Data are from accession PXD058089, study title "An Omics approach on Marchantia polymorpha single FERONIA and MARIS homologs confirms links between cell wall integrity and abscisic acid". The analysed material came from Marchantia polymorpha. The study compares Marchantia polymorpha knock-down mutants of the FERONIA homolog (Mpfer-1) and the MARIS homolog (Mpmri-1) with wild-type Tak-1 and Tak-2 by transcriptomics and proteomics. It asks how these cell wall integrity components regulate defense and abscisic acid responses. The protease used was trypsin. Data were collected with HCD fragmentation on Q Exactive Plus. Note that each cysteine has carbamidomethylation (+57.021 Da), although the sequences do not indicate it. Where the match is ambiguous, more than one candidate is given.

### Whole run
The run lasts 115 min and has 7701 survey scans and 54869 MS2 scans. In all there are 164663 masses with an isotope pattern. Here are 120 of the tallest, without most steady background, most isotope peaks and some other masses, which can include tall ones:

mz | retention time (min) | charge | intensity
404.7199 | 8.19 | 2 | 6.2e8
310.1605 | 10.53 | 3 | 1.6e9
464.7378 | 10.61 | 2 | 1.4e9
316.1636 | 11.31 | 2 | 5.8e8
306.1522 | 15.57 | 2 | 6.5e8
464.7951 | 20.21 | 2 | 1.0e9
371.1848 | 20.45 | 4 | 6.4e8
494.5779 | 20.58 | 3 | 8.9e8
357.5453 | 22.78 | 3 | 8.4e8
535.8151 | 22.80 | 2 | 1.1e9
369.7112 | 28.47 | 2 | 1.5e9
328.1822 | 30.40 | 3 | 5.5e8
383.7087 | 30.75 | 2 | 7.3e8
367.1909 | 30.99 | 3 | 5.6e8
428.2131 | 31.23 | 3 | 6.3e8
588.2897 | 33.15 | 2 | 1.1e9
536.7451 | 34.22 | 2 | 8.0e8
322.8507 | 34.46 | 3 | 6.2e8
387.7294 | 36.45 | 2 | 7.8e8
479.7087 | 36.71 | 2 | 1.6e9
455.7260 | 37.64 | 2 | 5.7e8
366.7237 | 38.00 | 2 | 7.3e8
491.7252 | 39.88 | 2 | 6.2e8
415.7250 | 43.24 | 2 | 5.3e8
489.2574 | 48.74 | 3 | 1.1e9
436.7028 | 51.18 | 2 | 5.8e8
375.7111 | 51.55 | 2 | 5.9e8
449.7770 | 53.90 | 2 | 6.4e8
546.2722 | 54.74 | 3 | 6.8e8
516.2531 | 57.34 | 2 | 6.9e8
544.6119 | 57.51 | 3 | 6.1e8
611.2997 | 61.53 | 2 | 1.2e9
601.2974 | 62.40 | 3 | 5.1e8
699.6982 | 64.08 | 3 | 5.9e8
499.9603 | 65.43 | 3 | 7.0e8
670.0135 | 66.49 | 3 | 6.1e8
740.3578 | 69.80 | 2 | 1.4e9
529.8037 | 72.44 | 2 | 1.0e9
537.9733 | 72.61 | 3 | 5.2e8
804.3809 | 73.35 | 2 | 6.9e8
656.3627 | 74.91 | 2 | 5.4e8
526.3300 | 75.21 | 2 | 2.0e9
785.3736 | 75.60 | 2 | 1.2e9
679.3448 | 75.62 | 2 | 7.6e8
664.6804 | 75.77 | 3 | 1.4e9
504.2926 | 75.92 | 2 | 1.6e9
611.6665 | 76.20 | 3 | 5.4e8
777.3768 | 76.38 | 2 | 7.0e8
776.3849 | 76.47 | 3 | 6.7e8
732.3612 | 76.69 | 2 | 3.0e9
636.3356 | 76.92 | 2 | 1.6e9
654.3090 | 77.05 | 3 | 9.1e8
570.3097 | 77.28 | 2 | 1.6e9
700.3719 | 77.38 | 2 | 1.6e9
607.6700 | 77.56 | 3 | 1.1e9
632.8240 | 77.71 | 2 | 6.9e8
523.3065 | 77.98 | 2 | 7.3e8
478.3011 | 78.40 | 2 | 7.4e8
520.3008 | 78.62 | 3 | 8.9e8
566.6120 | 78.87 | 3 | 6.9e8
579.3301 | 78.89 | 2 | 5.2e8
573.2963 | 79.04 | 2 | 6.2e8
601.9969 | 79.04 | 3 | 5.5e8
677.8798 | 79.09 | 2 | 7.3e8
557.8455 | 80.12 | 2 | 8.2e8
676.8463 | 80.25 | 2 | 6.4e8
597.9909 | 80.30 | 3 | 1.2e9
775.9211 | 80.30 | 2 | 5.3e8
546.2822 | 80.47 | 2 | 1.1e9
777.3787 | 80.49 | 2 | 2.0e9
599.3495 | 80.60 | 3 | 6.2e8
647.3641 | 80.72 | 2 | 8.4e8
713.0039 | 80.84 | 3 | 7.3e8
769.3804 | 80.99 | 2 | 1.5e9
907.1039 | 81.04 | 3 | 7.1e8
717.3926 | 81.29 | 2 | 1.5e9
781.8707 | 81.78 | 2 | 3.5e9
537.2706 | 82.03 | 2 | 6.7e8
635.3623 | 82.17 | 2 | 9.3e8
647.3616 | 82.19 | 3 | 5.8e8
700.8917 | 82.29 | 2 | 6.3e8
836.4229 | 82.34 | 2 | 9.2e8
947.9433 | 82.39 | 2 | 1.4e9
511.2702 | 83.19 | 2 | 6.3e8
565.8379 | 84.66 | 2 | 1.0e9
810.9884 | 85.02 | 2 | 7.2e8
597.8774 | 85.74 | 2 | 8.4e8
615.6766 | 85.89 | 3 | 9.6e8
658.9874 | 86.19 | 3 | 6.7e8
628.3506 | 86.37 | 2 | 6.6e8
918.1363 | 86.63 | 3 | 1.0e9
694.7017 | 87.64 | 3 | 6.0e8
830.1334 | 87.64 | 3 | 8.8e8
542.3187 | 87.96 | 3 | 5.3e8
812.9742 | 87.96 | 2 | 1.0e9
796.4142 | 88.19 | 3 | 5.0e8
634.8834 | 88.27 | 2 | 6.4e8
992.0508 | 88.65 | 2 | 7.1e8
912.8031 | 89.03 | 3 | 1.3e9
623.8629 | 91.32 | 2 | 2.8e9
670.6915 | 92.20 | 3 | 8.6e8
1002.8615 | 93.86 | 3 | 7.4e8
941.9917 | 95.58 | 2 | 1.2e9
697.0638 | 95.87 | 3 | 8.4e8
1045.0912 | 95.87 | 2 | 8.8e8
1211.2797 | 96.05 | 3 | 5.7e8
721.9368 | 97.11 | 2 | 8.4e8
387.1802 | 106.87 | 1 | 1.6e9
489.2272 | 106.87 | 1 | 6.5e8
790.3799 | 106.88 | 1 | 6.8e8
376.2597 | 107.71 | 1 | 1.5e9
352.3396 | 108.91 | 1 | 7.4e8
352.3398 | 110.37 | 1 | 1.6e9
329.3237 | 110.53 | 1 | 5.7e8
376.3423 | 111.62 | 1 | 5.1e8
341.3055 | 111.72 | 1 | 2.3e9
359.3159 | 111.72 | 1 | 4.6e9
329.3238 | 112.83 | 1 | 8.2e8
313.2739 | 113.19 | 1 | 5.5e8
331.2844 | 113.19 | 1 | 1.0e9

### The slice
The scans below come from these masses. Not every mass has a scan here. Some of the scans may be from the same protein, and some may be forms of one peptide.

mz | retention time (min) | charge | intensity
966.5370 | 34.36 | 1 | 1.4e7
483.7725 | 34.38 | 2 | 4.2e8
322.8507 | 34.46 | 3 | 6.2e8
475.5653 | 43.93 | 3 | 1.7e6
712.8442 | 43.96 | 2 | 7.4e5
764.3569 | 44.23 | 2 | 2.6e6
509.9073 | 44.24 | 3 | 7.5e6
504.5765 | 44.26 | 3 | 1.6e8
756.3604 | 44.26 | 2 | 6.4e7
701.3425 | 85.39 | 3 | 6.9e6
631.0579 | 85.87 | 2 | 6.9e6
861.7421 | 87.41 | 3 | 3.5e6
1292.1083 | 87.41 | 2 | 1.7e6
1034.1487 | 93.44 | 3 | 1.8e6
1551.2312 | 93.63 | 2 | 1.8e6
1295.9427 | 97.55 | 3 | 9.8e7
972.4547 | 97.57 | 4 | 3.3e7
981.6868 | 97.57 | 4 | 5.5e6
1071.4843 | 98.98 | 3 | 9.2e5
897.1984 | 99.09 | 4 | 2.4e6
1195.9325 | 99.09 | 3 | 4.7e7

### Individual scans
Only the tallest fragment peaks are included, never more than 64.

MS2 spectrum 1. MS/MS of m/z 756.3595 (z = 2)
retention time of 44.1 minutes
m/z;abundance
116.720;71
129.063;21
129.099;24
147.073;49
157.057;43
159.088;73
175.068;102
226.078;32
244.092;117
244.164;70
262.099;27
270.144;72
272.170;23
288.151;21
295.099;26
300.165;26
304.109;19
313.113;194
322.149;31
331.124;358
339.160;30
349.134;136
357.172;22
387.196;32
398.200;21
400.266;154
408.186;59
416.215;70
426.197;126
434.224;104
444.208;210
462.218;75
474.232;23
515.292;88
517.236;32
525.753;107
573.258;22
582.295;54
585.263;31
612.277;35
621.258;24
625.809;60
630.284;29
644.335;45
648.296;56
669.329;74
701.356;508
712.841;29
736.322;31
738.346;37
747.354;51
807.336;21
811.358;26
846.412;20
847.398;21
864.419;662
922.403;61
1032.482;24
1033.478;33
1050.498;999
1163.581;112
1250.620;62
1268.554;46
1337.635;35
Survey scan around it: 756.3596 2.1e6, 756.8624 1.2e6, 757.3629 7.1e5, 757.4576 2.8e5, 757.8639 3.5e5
Fragment assignments: y2 +PK = 244.164; y3 +R = 400.266; y4 +D = 515.292; y5 +E = 644.335; y6 +G = 701.356; y7 +Y = 864.419; y8 +W = 1050.498; y8++ = 525.753; y9 +I = 1163.581; y9++ = 582.295; y10 +S = 1250.620; y10++ = 625.809; y11 +S = 1337.635; y11++ = 669.329; y12++ +S = 712.841; b3 +SSS = 262.099; b4 +S = 349.134; b5 +I = 462.218; b6 +W = 648.296; b7 +Y = 811.358; b11 = 1268.554; y7-H2O = 846.412; y7-NH3 = 847.398; y8-H2O = 1032.482; y8-NH3 = 1033.478; y8-NH3++ = 517.236; b3-H2O = 244.092; b4-H2O = 331.124; b5-H2O = 444.208; b6-H2O = 630.284; a5 = 434.224; parent-H2O++ = 747.354; int(SSIW) = 474.232
Call: SSSSIWYGEDRPK
How sure: 99%
Not ruled out: nothing close

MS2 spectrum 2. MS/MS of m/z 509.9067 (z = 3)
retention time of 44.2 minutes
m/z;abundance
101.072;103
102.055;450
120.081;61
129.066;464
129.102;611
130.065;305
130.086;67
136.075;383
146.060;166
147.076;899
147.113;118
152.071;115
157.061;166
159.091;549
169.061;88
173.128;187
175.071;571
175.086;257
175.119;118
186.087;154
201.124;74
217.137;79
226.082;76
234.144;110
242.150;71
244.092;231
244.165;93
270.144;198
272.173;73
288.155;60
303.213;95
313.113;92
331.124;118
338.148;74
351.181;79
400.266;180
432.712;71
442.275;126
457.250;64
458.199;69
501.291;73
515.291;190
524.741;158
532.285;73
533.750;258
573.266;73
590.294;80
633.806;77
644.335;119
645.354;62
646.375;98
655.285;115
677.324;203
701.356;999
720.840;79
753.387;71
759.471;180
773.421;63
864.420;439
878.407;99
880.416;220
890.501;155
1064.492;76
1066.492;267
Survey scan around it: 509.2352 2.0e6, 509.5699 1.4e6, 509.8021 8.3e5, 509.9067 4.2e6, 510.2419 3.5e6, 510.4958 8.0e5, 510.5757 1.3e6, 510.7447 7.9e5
Compared with scan 1, the neutral mass is about 15.99 Da heavier. Recurring here: scan 1's y2, y3, y4, y5, y6 and y7. Moved by the same mass, divided by the ion's charge: that scan's y8 to 1066.492, y8++ to 533.750, y9++ to 590.294, y10++ to 633.806, y11++ to 677.324.
Fragment assignments: y1 +K = 147.113; y2 +P = 244.165; y3 +R = 400.266; y4 +D = 515.291; y5 +E = 644.335; y6 +G = 701.356; y6++ = 351.181; y7 +Y = 864.420; y7++ = 432.712; y8 +W[+15.9949] = 1066.492; y8++ = 533.750; y9++ +I = 590.294; y10++ +S = 633.806; y11++ +S = 677.324; y12++ +S = 720.840; b2 +SS = 175.071; y1-H2O = 129.102; y1-NH3 = 130.086; y8-H2O++ = 524.741; b2-H2O = 157.061; b3-H2O = 244.092; b4-H2O = 331.124; a2 = 147.076; int(SI-CO) = 173.128; int(SI) = 201.124; int(SSI-H2O) = 270.144; int(SSI) = 288.155; int(GEDR) = 458.199; E immonium = 102.055; Y immonium = 136.075; W immonium = 159.091
Call: SSSSIW[+15.9949]YGEDRPK
How sure: 90%
Not ruled out: nothing close

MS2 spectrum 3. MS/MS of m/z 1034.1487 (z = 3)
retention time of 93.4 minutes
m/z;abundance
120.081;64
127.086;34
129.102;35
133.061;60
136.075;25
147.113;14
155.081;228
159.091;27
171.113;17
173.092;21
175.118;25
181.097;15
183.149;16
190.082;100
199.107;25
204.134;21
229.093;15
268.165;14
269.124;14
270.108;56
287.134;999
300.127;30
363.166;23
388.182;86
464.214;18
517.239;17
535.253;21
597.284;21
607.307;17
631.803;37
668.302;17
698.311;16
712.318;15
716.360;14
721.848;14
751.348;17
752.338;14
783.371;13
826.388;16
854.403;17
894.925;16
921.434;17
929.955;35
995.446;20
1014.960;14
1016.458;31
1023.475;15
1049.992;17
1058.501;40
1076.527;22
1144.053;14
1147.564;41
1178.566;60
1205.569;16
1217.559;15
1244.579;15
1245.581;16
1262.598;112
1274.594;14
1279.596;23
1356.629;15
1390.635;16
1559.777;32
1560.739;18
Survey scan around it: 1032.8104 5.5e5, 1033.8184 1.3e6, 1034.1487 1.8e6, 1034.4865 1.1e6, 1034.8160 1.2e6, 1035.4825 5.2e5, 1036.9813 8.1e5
Fragment assignments: y1 +N = 133.061; y2 +G = 190.082; y3 +P = 287.134; y4 +T = 388.182; y5 +F = 535.253; b2 +GP = 155.081; b3 +I = 268.165; b8 = 826.388; b10 +HL = 1076.527; b11 +A = 1147.564; b12 +D = 1262.598; b12++ = 631.803; b15 +PTV = 1559.777; b18++ +NNA = 929.955; b20++ +WA = 1058.501; y3-H2O = 269.124; y3-NH3 = 270.108; y5-H2O = 517.239; b6-NH3 = 607.307; b12-H2O = 1244.579; b12-NH3 = 1245.581; b14-H2O++ = 721.848; b18-NH3++ = 921.434; b20-NH3++ = 1049.992; b23-NH3++ = 1217.559; b24-H2O++ = 1274.594; a2 = 127.086; int(PT-CO) = 171.113; int(AT) = 173.092; int(PT-H2O) = 181.097; int(PT) = 199.107; int(NN) = 229.093; int(NNA) = 300.127; F immonium = 120.081; Y immonium = 136.075; W immonium = 159.091
Call: GPIENLSDHLADPTVNNAWAYATN[+0.9840]FTPGN
How sure: 30%
Not ruled out: GPIENLSDHLADPTVNN[+0.9840]AWAYATNFTPGN, 25%; GPIENLSDHLADPTVN[+0.9840]NAWAYATNFTPGN, 20%; GPIENLSDHLADPTVNNAWAYATNFTPGN with an M+1 precursor, 10%

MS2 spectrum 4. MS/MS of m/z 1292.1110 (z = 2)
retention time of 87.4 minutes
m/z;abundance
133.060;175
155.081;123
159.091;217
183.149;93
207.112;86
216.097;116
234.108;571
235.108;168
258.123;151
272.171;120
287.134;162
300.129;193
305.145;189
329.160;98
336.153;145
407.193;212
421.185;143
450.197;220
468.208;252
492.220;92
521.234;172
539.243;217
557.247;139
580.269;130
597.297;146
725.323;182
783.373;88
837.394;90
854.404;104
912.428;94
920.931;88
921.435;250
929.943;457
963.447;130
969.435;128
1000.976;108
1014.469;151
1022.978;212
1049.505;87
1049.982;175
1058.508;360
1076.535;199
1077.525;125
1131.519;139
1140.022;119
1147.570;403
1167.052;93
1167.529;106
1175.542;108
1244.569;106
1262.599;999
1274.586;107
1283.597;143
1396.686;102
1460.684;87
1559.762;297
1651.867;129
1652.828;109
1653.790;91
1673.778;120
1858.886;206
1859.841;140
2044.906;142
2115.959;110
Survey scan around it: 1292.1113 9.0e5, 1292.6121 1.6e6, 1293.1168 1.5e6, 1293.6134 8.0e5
Fragment assignments: y1 +N = 133.060; y2 +T = 234.108; y3 +A = 305.145; y4 +Y = 468.208; y5 +A = 539.243; y6 +W = 725.323; b2 +GP = 155.081; b9 = 963.447; b10 +L = 1076.535; b11 +A = 1147.570; b12 +D = 1262.599; b14 +PT = 1460.684; b15 +V = 1559.762; b18 +NNA = 1858.886; b18++ = 929.943; b19++ +W = 1022.978; b20++ +A = 1058.508; b21++ +Y = 1140.022; b22++ +A = 1175.542; y2-H2O = 216.097; y3-H2O = 287.134; y4-H2O = 450.197; y5-H2O = 521.234; b12-H2O = 1244.569; b18-H2O++ = 920.931; b18-NH3++ = 921.435; b19-NH3++ = 1014.469; b20-H2O++ = 1049.505; b20-NH3++ = 1049.982; b21-NH3++ = 1131.519; b22-NH3++ = 1167.052; parent-NH3++ = 1283.597; int(AY-CO) = 207.112; int(AY) = 235.108; int(AW) = 258.123; int(NNA) = 300.129; int(AWA) = 329.160; int(YAT) = 336.153; int(AYAT) = 407.193; int(WAY) = 421.185; int(AWAY) = 492.220; int(PTVNNA) = 597.297; W immonium = 159.091
Call: GPIENLSDHLADPTVNNAWAYATN
How sure: 98%
Not ruled out: nothing close

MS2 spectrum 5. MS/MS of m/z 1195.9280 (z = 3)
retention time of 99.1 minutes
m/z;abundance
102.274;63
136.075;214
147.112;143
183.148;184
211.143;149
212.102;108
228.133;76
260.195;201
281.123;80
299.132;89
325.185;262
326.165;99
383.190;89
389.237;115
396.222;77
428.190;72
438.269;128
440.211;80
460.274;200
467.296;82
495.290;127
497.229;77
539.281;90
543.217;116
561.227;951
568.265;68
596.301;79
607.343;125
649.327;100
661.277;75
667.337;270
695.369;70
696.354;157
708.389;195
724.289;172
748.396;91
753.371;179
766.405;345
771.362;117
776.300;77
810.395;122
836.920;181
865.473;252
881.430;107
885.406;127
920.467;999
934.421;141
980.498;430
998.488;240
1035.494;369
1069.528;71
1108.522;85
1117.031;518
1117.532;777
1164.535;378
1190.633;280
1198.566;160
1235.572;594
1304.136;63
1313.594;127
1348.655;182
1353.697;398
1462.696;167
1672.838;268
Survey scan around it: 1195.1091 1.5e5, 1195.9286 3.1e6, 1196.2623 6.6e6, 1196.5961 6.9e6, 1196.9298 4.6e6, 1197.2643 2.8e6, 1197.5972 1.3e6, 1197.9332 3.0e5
Fragment assignments: y1 +K = 147.112; y2 +L = 260.195; y3 +E = 389.237; y4 +A = 460.274; y5 +F = 607.343; y6 +T = 708.389; y8 +PD = 920.467; y9 +D = 1035.494; y10 +E = 1164.535; y11 +A = 1235.572; y12 +L = 1348.655; y13 +N = 1462.696; y15 +PL = 1672.838; y15++ = 836.920; y21++ = 1117.031; y22++ +Y = 1198.566; b3 +VAG = 228.133; b6 +GPL = 495.290; b8 +GD = 667.337; b9 +V = 766.405; b10 +V = 865.473; b11 +D = 980.498; b13 +PI = 1190.633; b14 +Y = 1353.697; y21-NH3++ = 1108.522; b8-H2O = 649.327; b9-H2O = 748.396; a6 = 467.296; int(PL-CO) = 183.148; int(PL) = 211.143; int(GGP) = 212.102; int(PGGS) = 299.132; int(PLN) = 325.185; int(PLGD) = 383.190; int(PLNL) = 438.269; int(DPLN) = 440.211; int(PGGSFD) = 561.227; int(PDTFAE) = 661.277; Y immonium = 136.075; y21++ 13C = 1117.532
Call: VAGGPLGDVVDPIYPGGSFDPLNLAEDPDTFAELK
How sure: 99%
Not ruled out: nothing close

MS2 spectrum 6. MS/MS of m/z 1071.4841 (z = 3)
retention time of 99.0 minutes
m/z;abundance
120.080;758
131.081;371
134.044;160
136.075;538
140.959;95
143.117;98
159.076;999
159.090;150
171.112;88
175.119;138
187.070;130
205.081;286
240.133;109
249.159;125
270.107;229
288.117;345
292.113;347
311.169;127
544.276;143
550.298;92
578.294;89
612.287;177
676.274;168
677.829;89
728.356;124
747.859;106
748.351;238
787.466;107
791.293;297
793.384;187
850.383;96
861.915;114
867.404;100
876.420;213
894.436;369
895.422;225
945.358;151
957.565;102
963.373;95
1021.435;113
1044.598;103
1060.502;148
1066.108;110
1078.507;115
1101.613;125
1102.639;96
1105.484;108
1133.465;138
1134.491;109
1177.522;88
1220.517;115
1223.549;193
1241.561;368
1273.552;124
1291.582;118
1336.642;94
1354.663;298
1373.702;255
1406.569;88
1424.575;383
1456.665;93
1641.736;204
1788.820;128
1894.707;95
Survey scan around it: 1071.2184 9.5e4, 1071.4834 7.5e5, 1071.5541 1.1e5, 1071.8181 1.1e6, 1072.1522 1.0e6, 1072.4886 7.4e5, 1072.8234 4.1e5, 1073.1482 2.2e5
Fragment assignments: y1 +D = 134.044; y2 +A = 205.081; y3 +S = 292.113; y14 = 1424.575; b5 = 578.294; b8 +SGA = 793.384; b9 +T = 894.436; b11 +PS = 1078.507; b12 +Y = 1241.561; b13 +L = 1354.663; b17 = 1788.820; y2-H2O = 187.070; y14-H2O = 1406.569; b9-H2O = 876.420; b11-H2O = 1060.502; b12-H2O = 1223.549; b13-H2O = 1336.642; a2 = 249.159; a5 = 550.298; int(TG-CO) = 131.081; int(LG-CO) = 143.117; int(TG) = 159.076; int(LG) = 171.112; int(PGD) = 270.107; int(TGE) = 288.117; int(PGDYGW) = 676.274; F immonium = 120.080; Y immonium = 136.075; W immonium = 159.090
Call: YLGPFSGATPSYLTGEFPGDYGWDTAGLSAD
How sure: 90%
Not ruled out: nothing close

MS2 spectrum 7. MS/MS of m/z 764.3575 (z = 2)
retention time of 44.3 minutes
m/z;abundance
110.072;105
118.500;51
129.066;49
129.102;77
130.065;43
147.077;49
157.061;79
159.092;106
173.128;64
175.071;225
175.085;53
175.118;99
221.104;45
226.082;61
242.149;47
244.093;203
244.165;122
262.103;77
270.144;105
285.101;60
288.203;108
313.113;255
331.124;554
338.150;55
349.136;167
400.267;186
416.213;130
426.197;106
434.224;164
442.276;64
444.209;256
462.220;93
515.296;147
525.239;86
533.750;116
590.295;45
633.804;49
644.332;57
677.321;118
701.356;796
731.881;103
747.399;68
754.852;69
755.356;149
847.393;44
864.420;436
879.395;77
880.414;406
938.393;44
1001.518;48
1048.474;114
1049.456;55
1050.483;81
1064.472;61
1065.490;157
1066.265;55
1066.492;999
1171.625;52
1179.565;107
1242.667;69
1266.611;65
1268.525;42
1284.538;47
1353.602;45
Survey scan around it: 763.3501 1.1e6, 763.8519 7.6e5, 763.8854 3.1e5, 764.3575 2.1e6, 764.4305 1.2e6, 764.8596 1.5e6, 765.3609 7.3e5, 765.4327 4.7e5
The same neutral mass as scan 2, at another charge and at about the same time. Recurring here: scan 2's y5, y6, y7, y8, y8++, y9++, y10++ and y11++.
Fragment assignments: y2 +PK = 244.165; y3 +R = 400.267; y4 +D = 515.296; y5 +E = 644.332; y6 +G = 701.356; y7 +Y = 864.420; y8 +W[+15.9949] = 1066.492; y8++ = 533.750; y9 +I = 1179.565; y9++ = 590.295; y10 +S = 1266.611; y10++ = 633.804; y11++ +S = 677.321; b2 +SS = 175.071; b3 +S = 262.103; b4 +S = 349.136; b5 +I = 462.220; b11 = 1284.538; y1-H2O = 129.102; y7-NH3 = 847.393; y8-H2O = 1048.474; y8-NH3 = 1049.456; y8-NH3++ = 525.239; b2-H2O = 157.061; b3-H2O = 244.093; b4-H2O = 331.124; b5-H2O = 444.209; a2 = 147.077; a5 = 434.224; parent-H2O++ = 755.356; W immonium = 159.092
Call: SSSSIW[+15.9949]YGEDRPK
How sure: 75%
Not ruled out: nothing close

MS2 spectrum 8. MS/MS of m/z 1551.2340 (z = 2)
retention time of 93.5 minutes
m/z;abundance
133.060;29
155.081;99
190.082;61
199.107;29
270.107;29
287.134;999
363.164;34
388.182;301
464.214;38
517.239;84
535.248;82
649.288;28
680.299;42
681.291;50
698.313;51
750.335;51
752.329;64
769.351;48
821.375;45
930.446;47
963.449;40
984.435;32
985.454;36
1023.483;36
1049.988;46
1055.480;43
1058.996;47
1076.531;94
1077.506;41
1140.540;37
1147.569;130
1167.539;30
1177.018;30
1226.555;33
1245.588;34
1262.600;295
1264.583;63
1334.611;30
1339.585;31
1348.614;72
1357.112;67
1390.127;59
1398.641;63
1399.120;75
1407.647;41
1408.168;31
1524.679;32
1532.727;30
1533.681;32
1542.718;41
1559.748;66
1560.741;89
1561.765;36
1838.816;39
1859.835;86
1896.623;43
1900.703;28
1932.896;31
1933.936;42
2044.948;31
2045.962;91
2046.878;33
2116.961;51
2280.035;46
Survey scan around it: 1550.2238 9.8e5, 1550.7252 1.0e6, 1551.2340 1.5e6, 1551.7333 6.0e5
Fragment assignments: y1 +N = 133.060; y2 +G = 190.082; y3 +P = 287.134; y4 +T = 388.182; y5 +F = 535.248; y6 +N = 649.288; y7 +T = 750.335; y8 +A = 821.375; y9 +Y = 984.435; y10 +A = 1055.480; y17 = 1838.816; b2 +GP = 155.081; b9 = 963.449; b10 +L = 1076.531; b11 +A = 1147.569; b12 +D = 1262.600; b15 +PTV = 1559.748; b18++ +N[+0.9840]NA = 930.446; b19 +W = 2045.962; b19++ = 1023.483; b20 +A = 2116.961; b20++ = 1058.996; b21 +Y = 2280.035; b21++ = 1140.540; b23++ +AT = 1226.555; b25++ +NF = 1357.112; b26++ +T = 1407.647; y3-NH3 = 270.107; y5-H2O = 517.239; b12-NH3 = 1245.588; b15-NH3 = 1542.718; b20-H2O++ = 1049.988; b22-NH3++ = 1167.539; b25-NH3++ = 1348.614; b26-H2O++ = 1398.641; b26-NH3++ = 1399.120; int(PT) = 199.107; int(TNF) = 363.164; int(TNFT) = 464.214; b15 13C = 1560.741
Call: GPIENLSDHLADPTVN[+0.9840]NAWAYATNFTPGN with an M+1 precursor
How sure: 50%
Not ruled out: GPIENLSDHLADPTVNN[+0.9840]AWAYATNFTPGN with an M+1 precursor, 40%

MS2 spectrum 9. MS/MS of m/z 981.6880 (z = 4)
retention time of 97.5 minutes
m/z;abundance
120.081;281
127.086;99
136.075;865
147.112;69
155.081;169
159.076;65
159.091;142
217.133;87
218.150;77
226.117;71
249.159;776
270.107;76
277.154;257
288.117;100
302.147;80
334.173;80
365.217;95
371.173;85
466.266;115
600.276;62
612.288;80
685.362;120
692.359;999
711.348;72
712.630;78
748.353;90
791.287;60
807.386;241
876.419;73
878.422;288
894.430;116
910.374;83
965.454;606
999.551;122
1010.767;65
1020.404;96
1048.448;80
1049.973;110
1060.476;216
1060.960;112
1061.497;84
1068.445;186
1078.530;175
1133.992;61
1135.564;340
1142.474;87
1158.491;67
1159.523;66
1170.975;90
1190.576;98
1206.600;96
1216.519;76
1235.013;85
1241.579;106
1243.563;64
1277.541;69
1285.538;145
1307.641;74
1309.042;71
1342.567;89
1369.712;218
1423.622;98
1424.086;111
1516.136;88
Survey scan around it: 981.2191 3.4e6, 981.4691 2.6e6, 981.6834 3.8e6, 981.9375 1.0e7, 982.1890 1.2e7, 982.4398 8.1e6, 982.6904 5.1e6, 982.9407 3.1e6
Fragment assignments: y1 +K = 147.112; y2 +A = 218.150; y3 +F = 365.217; y4 +T = 466.266; y6 +PE = 692.359; y7 +D = 807.386; y8 +A = 878.422; y9 +S = 965.454; y11 +GL = 1135.564; y12 +A = 1206.600; y13 +T = 1307.641; y20++ = 1068.445; y23++ +GEF = 1235.013; y24++ +T = 1285.538; y26++ +YL = 1423.622; b2 +YL = 277.154; b3 +G = 334.173; b9 = 894.430; b12 +PSY = 1241.579; b9-H2O = 876.419; a2 = 249.159; int(GP-CO) = 127.086; int(GP) = 155.081; int(TG) = 159.076; int(TGE-H2O) = 270.107; int(TGE) = 288.117; int(GPF) = 302.147; F immonium = 120.081; Y immonium = 136.075; W immonium = 159.091
Call: YLGPFSGATPSYLTGEFPGDYGWDTAGLSADPETFAK plus a potassium ion in place of a proton (+37.956 Da), site not determined
How sure: 90%
Not ruled out: nothing close

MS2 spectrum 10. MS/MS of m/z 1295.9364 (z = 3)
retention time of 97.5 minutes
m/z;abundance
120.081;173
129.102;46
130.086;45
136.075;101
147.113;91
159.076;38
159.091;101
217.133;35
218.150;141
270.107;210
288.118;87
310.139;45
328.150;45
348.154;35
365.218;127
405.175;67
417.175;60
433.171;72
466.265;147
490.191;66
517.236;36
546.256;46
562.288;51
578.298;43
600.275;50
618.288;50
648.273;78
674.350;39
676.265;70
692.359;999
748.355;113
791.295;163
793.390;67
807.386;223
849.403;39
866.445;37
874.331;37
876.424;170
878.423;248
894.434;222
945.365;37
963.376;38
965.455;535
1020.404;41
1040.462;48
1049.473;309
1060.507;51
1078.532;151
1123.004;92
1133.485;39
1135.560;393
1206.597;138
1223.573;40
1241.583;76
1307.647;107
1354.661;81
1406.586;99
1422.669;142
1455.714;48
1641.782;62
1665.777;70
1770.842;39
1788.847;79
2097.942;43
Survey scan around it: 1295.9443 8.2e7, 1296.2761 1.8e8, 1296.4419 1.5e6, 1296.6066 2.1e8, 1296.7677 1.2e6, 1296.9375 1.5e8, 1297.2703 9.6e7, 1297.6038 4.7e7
Relative to scan 9, the neutral mass is about 37.94 Da lighter. Shared peaks include scan 9's y4, y6, y7, y8, y9, y11, y12 and y13. Shifted by that mass, divided by the ion's charge: scan 9's y20++ to 1049.473.
Fragment assignments: y1 +K = 147.113; y2 +A = 218.150; y3 +F = 365.218; y4 +T = 466.265; y6 +PE = 692.359; y7 +D = 807.386; y8 +A = 878.423; y9 +S = 965.455; y11 +GL = 1135.560; y12 +A = 1206.597; y13 +T = 1307.647; y14 +D = 1422.669; y16 +GW = 1665.777; y20 = 2097.942; y20++ = 1049.473; y21++ +F = 1123.004; b5 = 578.298; b8 +SGA = 793.390; b9 +T = 894.434; b12 +PSY = 1241.583; b13 +L = 1354.661; b14 +T = 1455.714; b16 +GE = 1641.782; b17 +F = 1788.847; y1-H2O = 129.102; y1-NH3 = 130.086; y6-H2O = 674.350; y20-H2O++ = 1040.462; b9-H2O = 876.424; b11-H2O = 1060.507; b12-H2O = 1223.573; b17-H2O = 1770.842; a9 = 866.445; int(TG) = 159.076; int(PGD) = 270.107; int(TGE) = 288.118; int(PET-H2O) = 310.139; int(PET) = 328.150; int(PSY) = 348.154; int(FPGD) = 417.175; int(PGDY) = 433.171; int(PGDYG) = 490.191; int(PETFA) = 546.256; int(PSYLT) = 562.288; F immonium = 120.081; Y immonium = 136.075; W immonium = 159.091
Call: YLGPFSGATPSYLTGEFPGDYGWDTAGLSADPETFAK
How sure: 99%
Not ruled out: nothing close

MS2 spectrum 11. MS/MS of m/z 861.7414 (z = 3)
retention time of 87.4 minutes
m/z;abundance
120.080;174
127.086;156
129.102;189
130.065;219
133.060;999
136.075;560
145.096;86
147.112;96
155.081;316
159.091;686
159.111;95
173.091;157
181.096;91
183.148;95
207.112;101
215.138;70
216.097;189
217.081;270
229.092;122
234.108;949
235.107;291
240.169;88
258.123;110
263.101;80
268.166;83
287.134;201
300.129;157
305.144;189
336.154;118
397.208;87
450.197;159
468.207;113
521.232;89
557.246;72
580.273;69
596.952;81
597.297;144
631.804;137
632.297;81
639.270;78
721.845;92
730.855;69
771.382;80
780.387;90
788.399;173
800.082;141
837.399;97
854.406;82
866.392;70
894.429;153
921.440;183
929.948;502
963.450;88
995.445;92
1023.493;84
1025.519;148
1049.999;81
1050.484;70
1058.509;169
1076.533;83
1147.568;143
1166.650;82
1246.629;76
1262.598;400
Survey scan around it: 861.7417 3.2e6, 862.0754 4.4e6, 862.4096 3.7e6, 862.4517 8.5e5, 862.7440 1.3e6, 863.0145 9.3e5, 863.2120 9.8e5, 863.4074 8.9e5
The same neutral mass as scan 4, in a different charge state and at about the same time. Recurring here: that scan's b11, b12, b18++, b20++, y1, y2, y3 and y4.
Fragment assignments: y1 +N = 133.060; y2 +T = 234.108; y3 +A = 305.144; y4 +Y = 468.207; b2 +GP = 155.081; b3 +I = 268.166; b4 +E = 397.208; b9 = 963.450; b10 +L = 1076.533; b11 +A = 1147.568; b12 +D = 1262.598; b12++ = 631.804; b14++ +PT = 730.855; b15++ +V = 780.387; b17++ +NN = 894.429; b18++ +A = 929.948; b20++ +WA = 1058.509; y2-H2O = 216.097; y2-NH3 = 217.081; y3-H2O = 287.134; y4-H2O = 450.197; y5-H2O = 521.232; b14-H2O++ = 721.845; b15-H2O++ = 771.382; b18-NH3++ = 921.440; b20-NH3++ = 1049.999; a2 = 127.086; a3 = 240.169; int(AT-CO) = 145.096; int(AT) = 173.091; int(AY-CO) = 207.112; int(NN) = 229.092; int(AY) = 235.107; int(AW) = 258.123; int(NNA) = 300.129; int(YAT) = 336.154; int(PTVNNA) = 597.297; Y immonium = 136.075; W immonium = 159.091
Call: GPIENLSDHLADPTVNNAWAYATN
How sure: 99%
Not ruled out: nothing close

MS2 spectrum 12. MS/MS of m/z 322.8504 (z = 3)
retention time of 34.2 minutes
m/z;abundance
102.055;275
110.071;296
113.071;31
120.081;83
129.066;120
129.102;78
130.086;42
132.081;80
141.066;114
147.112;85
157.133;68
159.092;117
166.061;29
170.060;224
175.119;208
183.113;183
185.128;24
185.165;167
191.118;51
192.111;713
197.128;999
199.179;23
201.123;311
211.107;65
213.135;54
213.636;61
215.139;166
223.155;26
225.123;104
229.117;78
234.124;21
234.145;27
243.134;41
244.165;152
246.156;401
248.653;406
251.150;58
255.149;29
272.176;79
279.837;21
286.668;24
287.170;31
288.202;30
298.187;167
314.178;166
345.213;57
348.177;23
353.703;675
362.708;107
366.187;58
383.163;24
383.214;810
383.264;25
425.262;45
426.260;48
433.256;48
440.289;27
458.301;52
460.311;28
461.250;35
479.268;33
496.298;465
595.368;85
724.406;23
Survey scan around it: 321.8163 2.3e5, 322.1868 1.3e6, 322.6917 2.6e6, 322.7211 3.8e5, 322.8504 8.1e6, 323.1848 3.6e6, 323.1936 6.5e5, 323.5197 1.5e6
Fragment assignments: y1 +R = 175.119; y2 +A = 246.156; y3 +H = 383.214; y3++ = 192.111; y4 +I = 496.298; y4++ = 248.653; y5 +V = 595.368; y5++ = 298.187; y6 +E = 724.406; y6++ = 362.708; y7+++ +L = 279.837; b2 +EL = 243.134; y3-NH3 = 366.187; y4-NH3 = 479.268; y6-H2O++ = 353.703; b2-H2O = 225.123; a1 = 102.055; a2 = 215.139; int(EV-CO) = 201.123; int(EV-H2O) = 211.107; int(IH-CO) = 223.155; int(EV) = 229.117; int(IH) = 251.150; H immonium = 110.071
Call: ELEVIHAR
How sure: 99%
Not ruled out: nothing close

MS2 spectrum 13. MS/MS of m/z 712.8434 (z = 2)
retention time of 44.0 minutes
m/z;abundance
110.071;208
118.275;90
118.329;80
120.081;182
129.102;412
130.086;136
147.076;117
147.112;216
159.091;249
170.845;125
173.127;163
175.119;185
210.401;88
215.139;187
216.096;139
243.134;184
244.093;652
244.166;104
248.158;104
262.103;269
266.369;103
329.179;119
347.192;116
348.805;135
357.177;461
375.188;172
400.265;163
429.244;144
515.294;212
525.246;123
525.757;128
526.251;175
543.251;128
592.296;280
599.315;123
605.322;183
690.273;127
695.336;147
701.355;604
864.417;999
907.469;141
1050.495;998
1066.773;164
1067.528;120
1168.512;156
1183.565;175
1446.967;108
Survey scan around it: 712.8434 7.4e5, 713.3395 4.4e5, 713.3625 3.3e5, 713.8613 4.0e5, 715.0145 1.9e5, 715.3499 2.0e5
Against scan 1, the neutral mass is about 87.03 Da lighter. Shared peaks include scan 1's b3, y2, y3, y4, y6, y7, y8 and y8++. Shifted by that mass: scan 1's b5 to 375.188 (b4 here).
Fragment assignments: y1 +K = 147.112; y2 +P = 244.166; y3 +R = 400.265; y4 +D = 515.294; y6 +GE = 701.355; y7 +Y = 864.417; y8 +W = 1050.495; y8++ = 525.757; b3 +SSS = 262.103; b4 +I = 375.188; y1-H2O = 129.102; y1-NH3 = 130.086; b3-H2O = 244.093; b4-H2O = 357.177; b5-H2O = 543.251; a2 = 147.076; a4 = 347.192; W immonium = 159.091
Call: SSSIWYGEDRPK
How sure: 99%
Not ruled out: nothing close

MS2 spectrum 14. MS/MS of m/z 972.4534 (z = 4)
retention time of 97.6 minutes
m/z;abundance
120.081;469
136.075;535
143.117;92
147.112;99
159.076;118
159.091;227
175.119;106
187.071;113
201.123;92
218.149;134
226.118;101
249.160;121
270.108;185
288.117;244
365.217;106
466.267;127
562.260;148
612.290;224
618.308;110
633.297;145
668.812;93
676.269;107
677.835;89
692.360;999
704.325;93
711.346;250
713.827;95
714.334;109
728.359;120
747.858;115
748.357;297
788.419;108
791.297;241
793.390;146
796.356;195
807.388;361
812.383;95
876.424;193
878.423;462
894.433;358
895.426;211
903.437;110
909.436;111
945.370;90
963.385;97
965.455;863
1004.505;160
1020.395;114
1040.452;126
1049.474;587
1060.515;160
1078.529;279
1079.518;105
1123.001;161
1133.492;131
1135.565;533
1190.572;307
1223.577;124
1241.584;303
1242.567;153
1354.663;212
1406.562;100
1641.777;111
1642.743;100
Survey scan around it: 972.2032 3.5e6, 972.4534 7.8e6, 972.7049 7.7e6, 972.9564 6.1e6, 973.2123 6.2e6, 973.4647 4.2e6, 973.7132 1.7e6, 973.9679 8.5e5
Fragment assignments: y1 +K = 147.112; y2 +A = 218.149; y3 +F = 365.217; y4 +T = 466.267; y6 +PE = 692.360; y7 +D = 807.388; y8 +A = 878.423; y9 +S = 965.455; y11 +GL = 1135.565; y20++ = 1049.474; y21++ +F = 1123.001; b8 = 793.390; b9 +T = 894.433; b12 +PSY = 1241.584; b13 +L = 1354.663; b16 +TGE = 1641.777; y2-NH3 = 201.123; b9-H2O = 876.424; b11-H2O = 1060.515; b12-H2O = 1223.577; a2 = 249.160; int(TG) = 159.076; int(GE) = 187.071; int(PGD) = 270.108; int(TGE) = 288.117; int(PGDYGW) = 676.269; F immonium = 120.081; Y immonium = 136.075; W immonium = 159.091
Call: YLGPFSGATPSYLTGEFPGDYGWDTAGLSADPETFAK with an M+1 precursor
How sure: 90%
Not ruled out: nothing close

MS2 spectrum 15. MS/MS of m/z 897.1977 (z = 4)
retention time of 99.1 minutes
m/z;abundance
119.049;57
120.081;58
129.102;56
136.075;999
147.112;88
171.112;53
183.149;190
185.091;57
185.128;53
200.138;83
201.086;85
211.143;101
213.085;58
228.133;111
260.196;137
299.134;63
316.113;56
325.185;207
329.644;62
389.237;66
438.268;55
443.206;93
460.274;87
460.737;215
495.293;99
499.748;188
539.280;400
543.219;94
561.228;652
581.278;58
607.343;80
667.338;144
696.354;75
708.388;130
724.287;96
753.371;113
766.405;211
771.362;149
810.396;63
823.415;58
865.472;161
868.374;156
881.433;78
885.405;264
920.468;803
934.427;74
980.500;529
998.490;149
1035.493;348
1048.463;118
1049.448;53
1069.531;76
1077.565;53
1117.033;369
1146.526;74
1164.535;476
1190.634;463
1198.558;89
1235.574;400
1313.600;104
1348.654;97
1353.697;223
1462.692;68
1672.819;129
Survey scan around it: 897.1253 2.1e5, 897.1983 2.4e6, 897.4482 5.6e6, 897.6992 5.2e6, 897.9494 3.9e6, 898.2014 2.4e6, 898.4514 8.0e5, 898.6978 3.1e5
The same neutral mass as scan 5, in a different charge state and at about the same time. The peaks in common include that scan's y9, y10, y11, y12, y13, y15, y21++ and y22++.
Fragment assignments: y1 +K = 147.112; y2 +L = 260.196; y3 +E = 389.237; y4 +A = 460.274; y5 +F = 607.343; y6 +T = 708.388; y7 +D = 823.415; y8 +P = 920.468; y8++ = 460.737; y9 +D = 1035.493; y10 +E = 1164.535; y11 +A = 1235.574; y12 +L = 1348.654; y13 +N = 1462.692; y15 +PL = 1672.819; y21++ = 1117.033; y22++ +Y = 1198.558; b2 +VA = 171.112; b3 +G = 228.133; b6 +GPL = 495.293; b8 +GD = 667.338; b9 +V = 766.405; b10 +V = 865.472; b11 +D = 980.500; b13 +PI = 1190.634; b14 +Y = 1353.697; y1-H2O = 129.102; y10-H2O = 1146.526; a3 = 200.138; int(PL-CO) = 183.149; int(DP-CO) = 185.091; int(LA) = 185.128; int(AE) = 201.086; int(PL) = 211.143; int(DP) = 213.085; int(PGGS) = 299.134; int(AED) = 316.113; int(PLN) = 325.185; int(PLNL) = 438.268; int(PGGSFD) = 561.228; F immonium = 120.081; Y immonium = 136.075
Call: VAGGPLGDVVDPIYPGGSFDPLNLAEDPDTFAELK
How sure: 99%
Not ruled out: nothing close

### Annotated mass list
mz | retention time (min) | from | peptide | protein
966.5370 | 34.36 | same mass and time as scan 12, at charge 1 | ELEVIHAR | Chlorophyll a-b binding protein, chloroplastic (A0A176VFH4)
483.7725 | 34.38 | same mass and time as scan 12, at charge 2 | ELEVIHAR | Chlorophyll a-b binding protein, chloroplastic (A0A176VFH4)
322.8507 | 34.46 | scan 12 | ELEVIHAR | Chlorophyll a-b binding protein, chloroplastic (A0A176VFH4)
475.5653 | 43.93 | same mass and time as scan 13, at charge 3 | SSSIWYGEDRPK | Chlorophyll a-b binding protein, chloroplastic (A0A176VFH4)
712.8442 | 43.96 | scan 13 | SSSIWYGEDRPK | Chlorophyll a-b binding protein, chloroplastic (A0A176VFH4)
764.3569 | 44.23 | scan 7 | SSSSIW[+15.9949]YGEDRPK (uncertain) | Chlorophyll a-b binding protein, chloroplastic (A0A176VFH4), if the peptide is right
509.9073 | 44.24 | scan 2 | SSSSIW[+15.9949]YGEDRPK | Chlorophyll a-b binding protein, chloroplastic (A0A176VFH4)
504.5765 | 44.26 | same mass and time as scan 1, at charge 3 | SSSSIWYGEDRPK | Chlorophyll a-b binding protein, chloroplastic (A0A176VFH4)
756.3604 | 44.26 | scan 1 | SSSSIWYGEDRPK | Chlorophyll a-b binding protein, chloroplastic (A0A176VFH4)
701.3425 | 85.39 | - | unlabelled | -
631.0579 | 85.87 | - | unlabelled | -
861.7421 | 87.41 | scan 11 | GPIENLSDHLADPTVNNAWAYATN | Chlorophyll a-b binding protein, chloroplastic (A0A176VFH4)
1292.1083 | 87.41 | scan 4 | GPIENLSDHLADPTVNNAWAYATN | Chlorophyll a-b binding protein, chloroplastic (A0A176VFH4)
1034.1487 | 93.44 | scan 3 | GPIENLSDHLADPTVNNAWAYATN[+0.9840]FTPGN (uncertain) | Chlorophyll a-b binding protein, chloroplastic (A0A176VFH4)
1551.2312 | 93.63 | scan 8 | GPIENLSDHLADPTVN[+0.9840]NAWAYATNFTPGN with an M+1 precursor (uncertain) | Chlorophyll a-b binding protein, chloroplastic (A0A176VFH4)
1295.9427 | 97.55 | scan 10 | YLGPFSGATPSYLTGEFPGDYGWDTAGLSADPETFAK | Chlorophyll a-b binding protein, chloroplastic (A0A176VFH4)
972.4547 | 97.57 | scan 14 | YLGPFSGATPSYLTGEFPGDYGWDTAGLSADPETFAK with an M+1 precursor | Chlorophyll a-b binding protein, chloroplastic (A0A176VFH4)
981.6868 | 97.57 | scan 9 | YLGPFSGATPSYLTGEFPGDYGWDTAGLSADPETFAK with a potassium ion in place of a proton (+37.956 Da); the site is not settled | Chlorophyll a-b binding protein, chloroplastic (A0A176VFH4)
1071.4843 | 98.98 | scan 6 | YLGPFSGATPSYLTGEFPGDYGWDTAGLSAD | Chlorophyll a-b binding protein, chloroplastic (A0A176VFH4)
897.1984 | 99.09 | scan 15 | VAGGPLGDVVDPIYPGGSFDPLNLAEDPDTFAELK | Chlorophyll a-b binding protein, chloroplastic (A0A176VFH4)
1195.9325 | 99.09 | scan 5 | VAGGPLGDVVDPIYPGGSFDPLNLAEDPDTFAELK | Chlorophyll a-b binding protein, chloroplastic (A0A176VFH4)

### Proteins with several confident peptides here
- Scans 1, 2, 3, 4, 5, 6, 8, 9, 10, 11, 12, 13, 14 and 15: 8 peptides of Chlorophyll a-b binding protein, chloroplastic (AXG93_2839s1570, A0A176VFH4). These scans cover residues 44-93, 96-103, 176-210 and 237-265 of its 265 residues. Scan 7 may belong here too.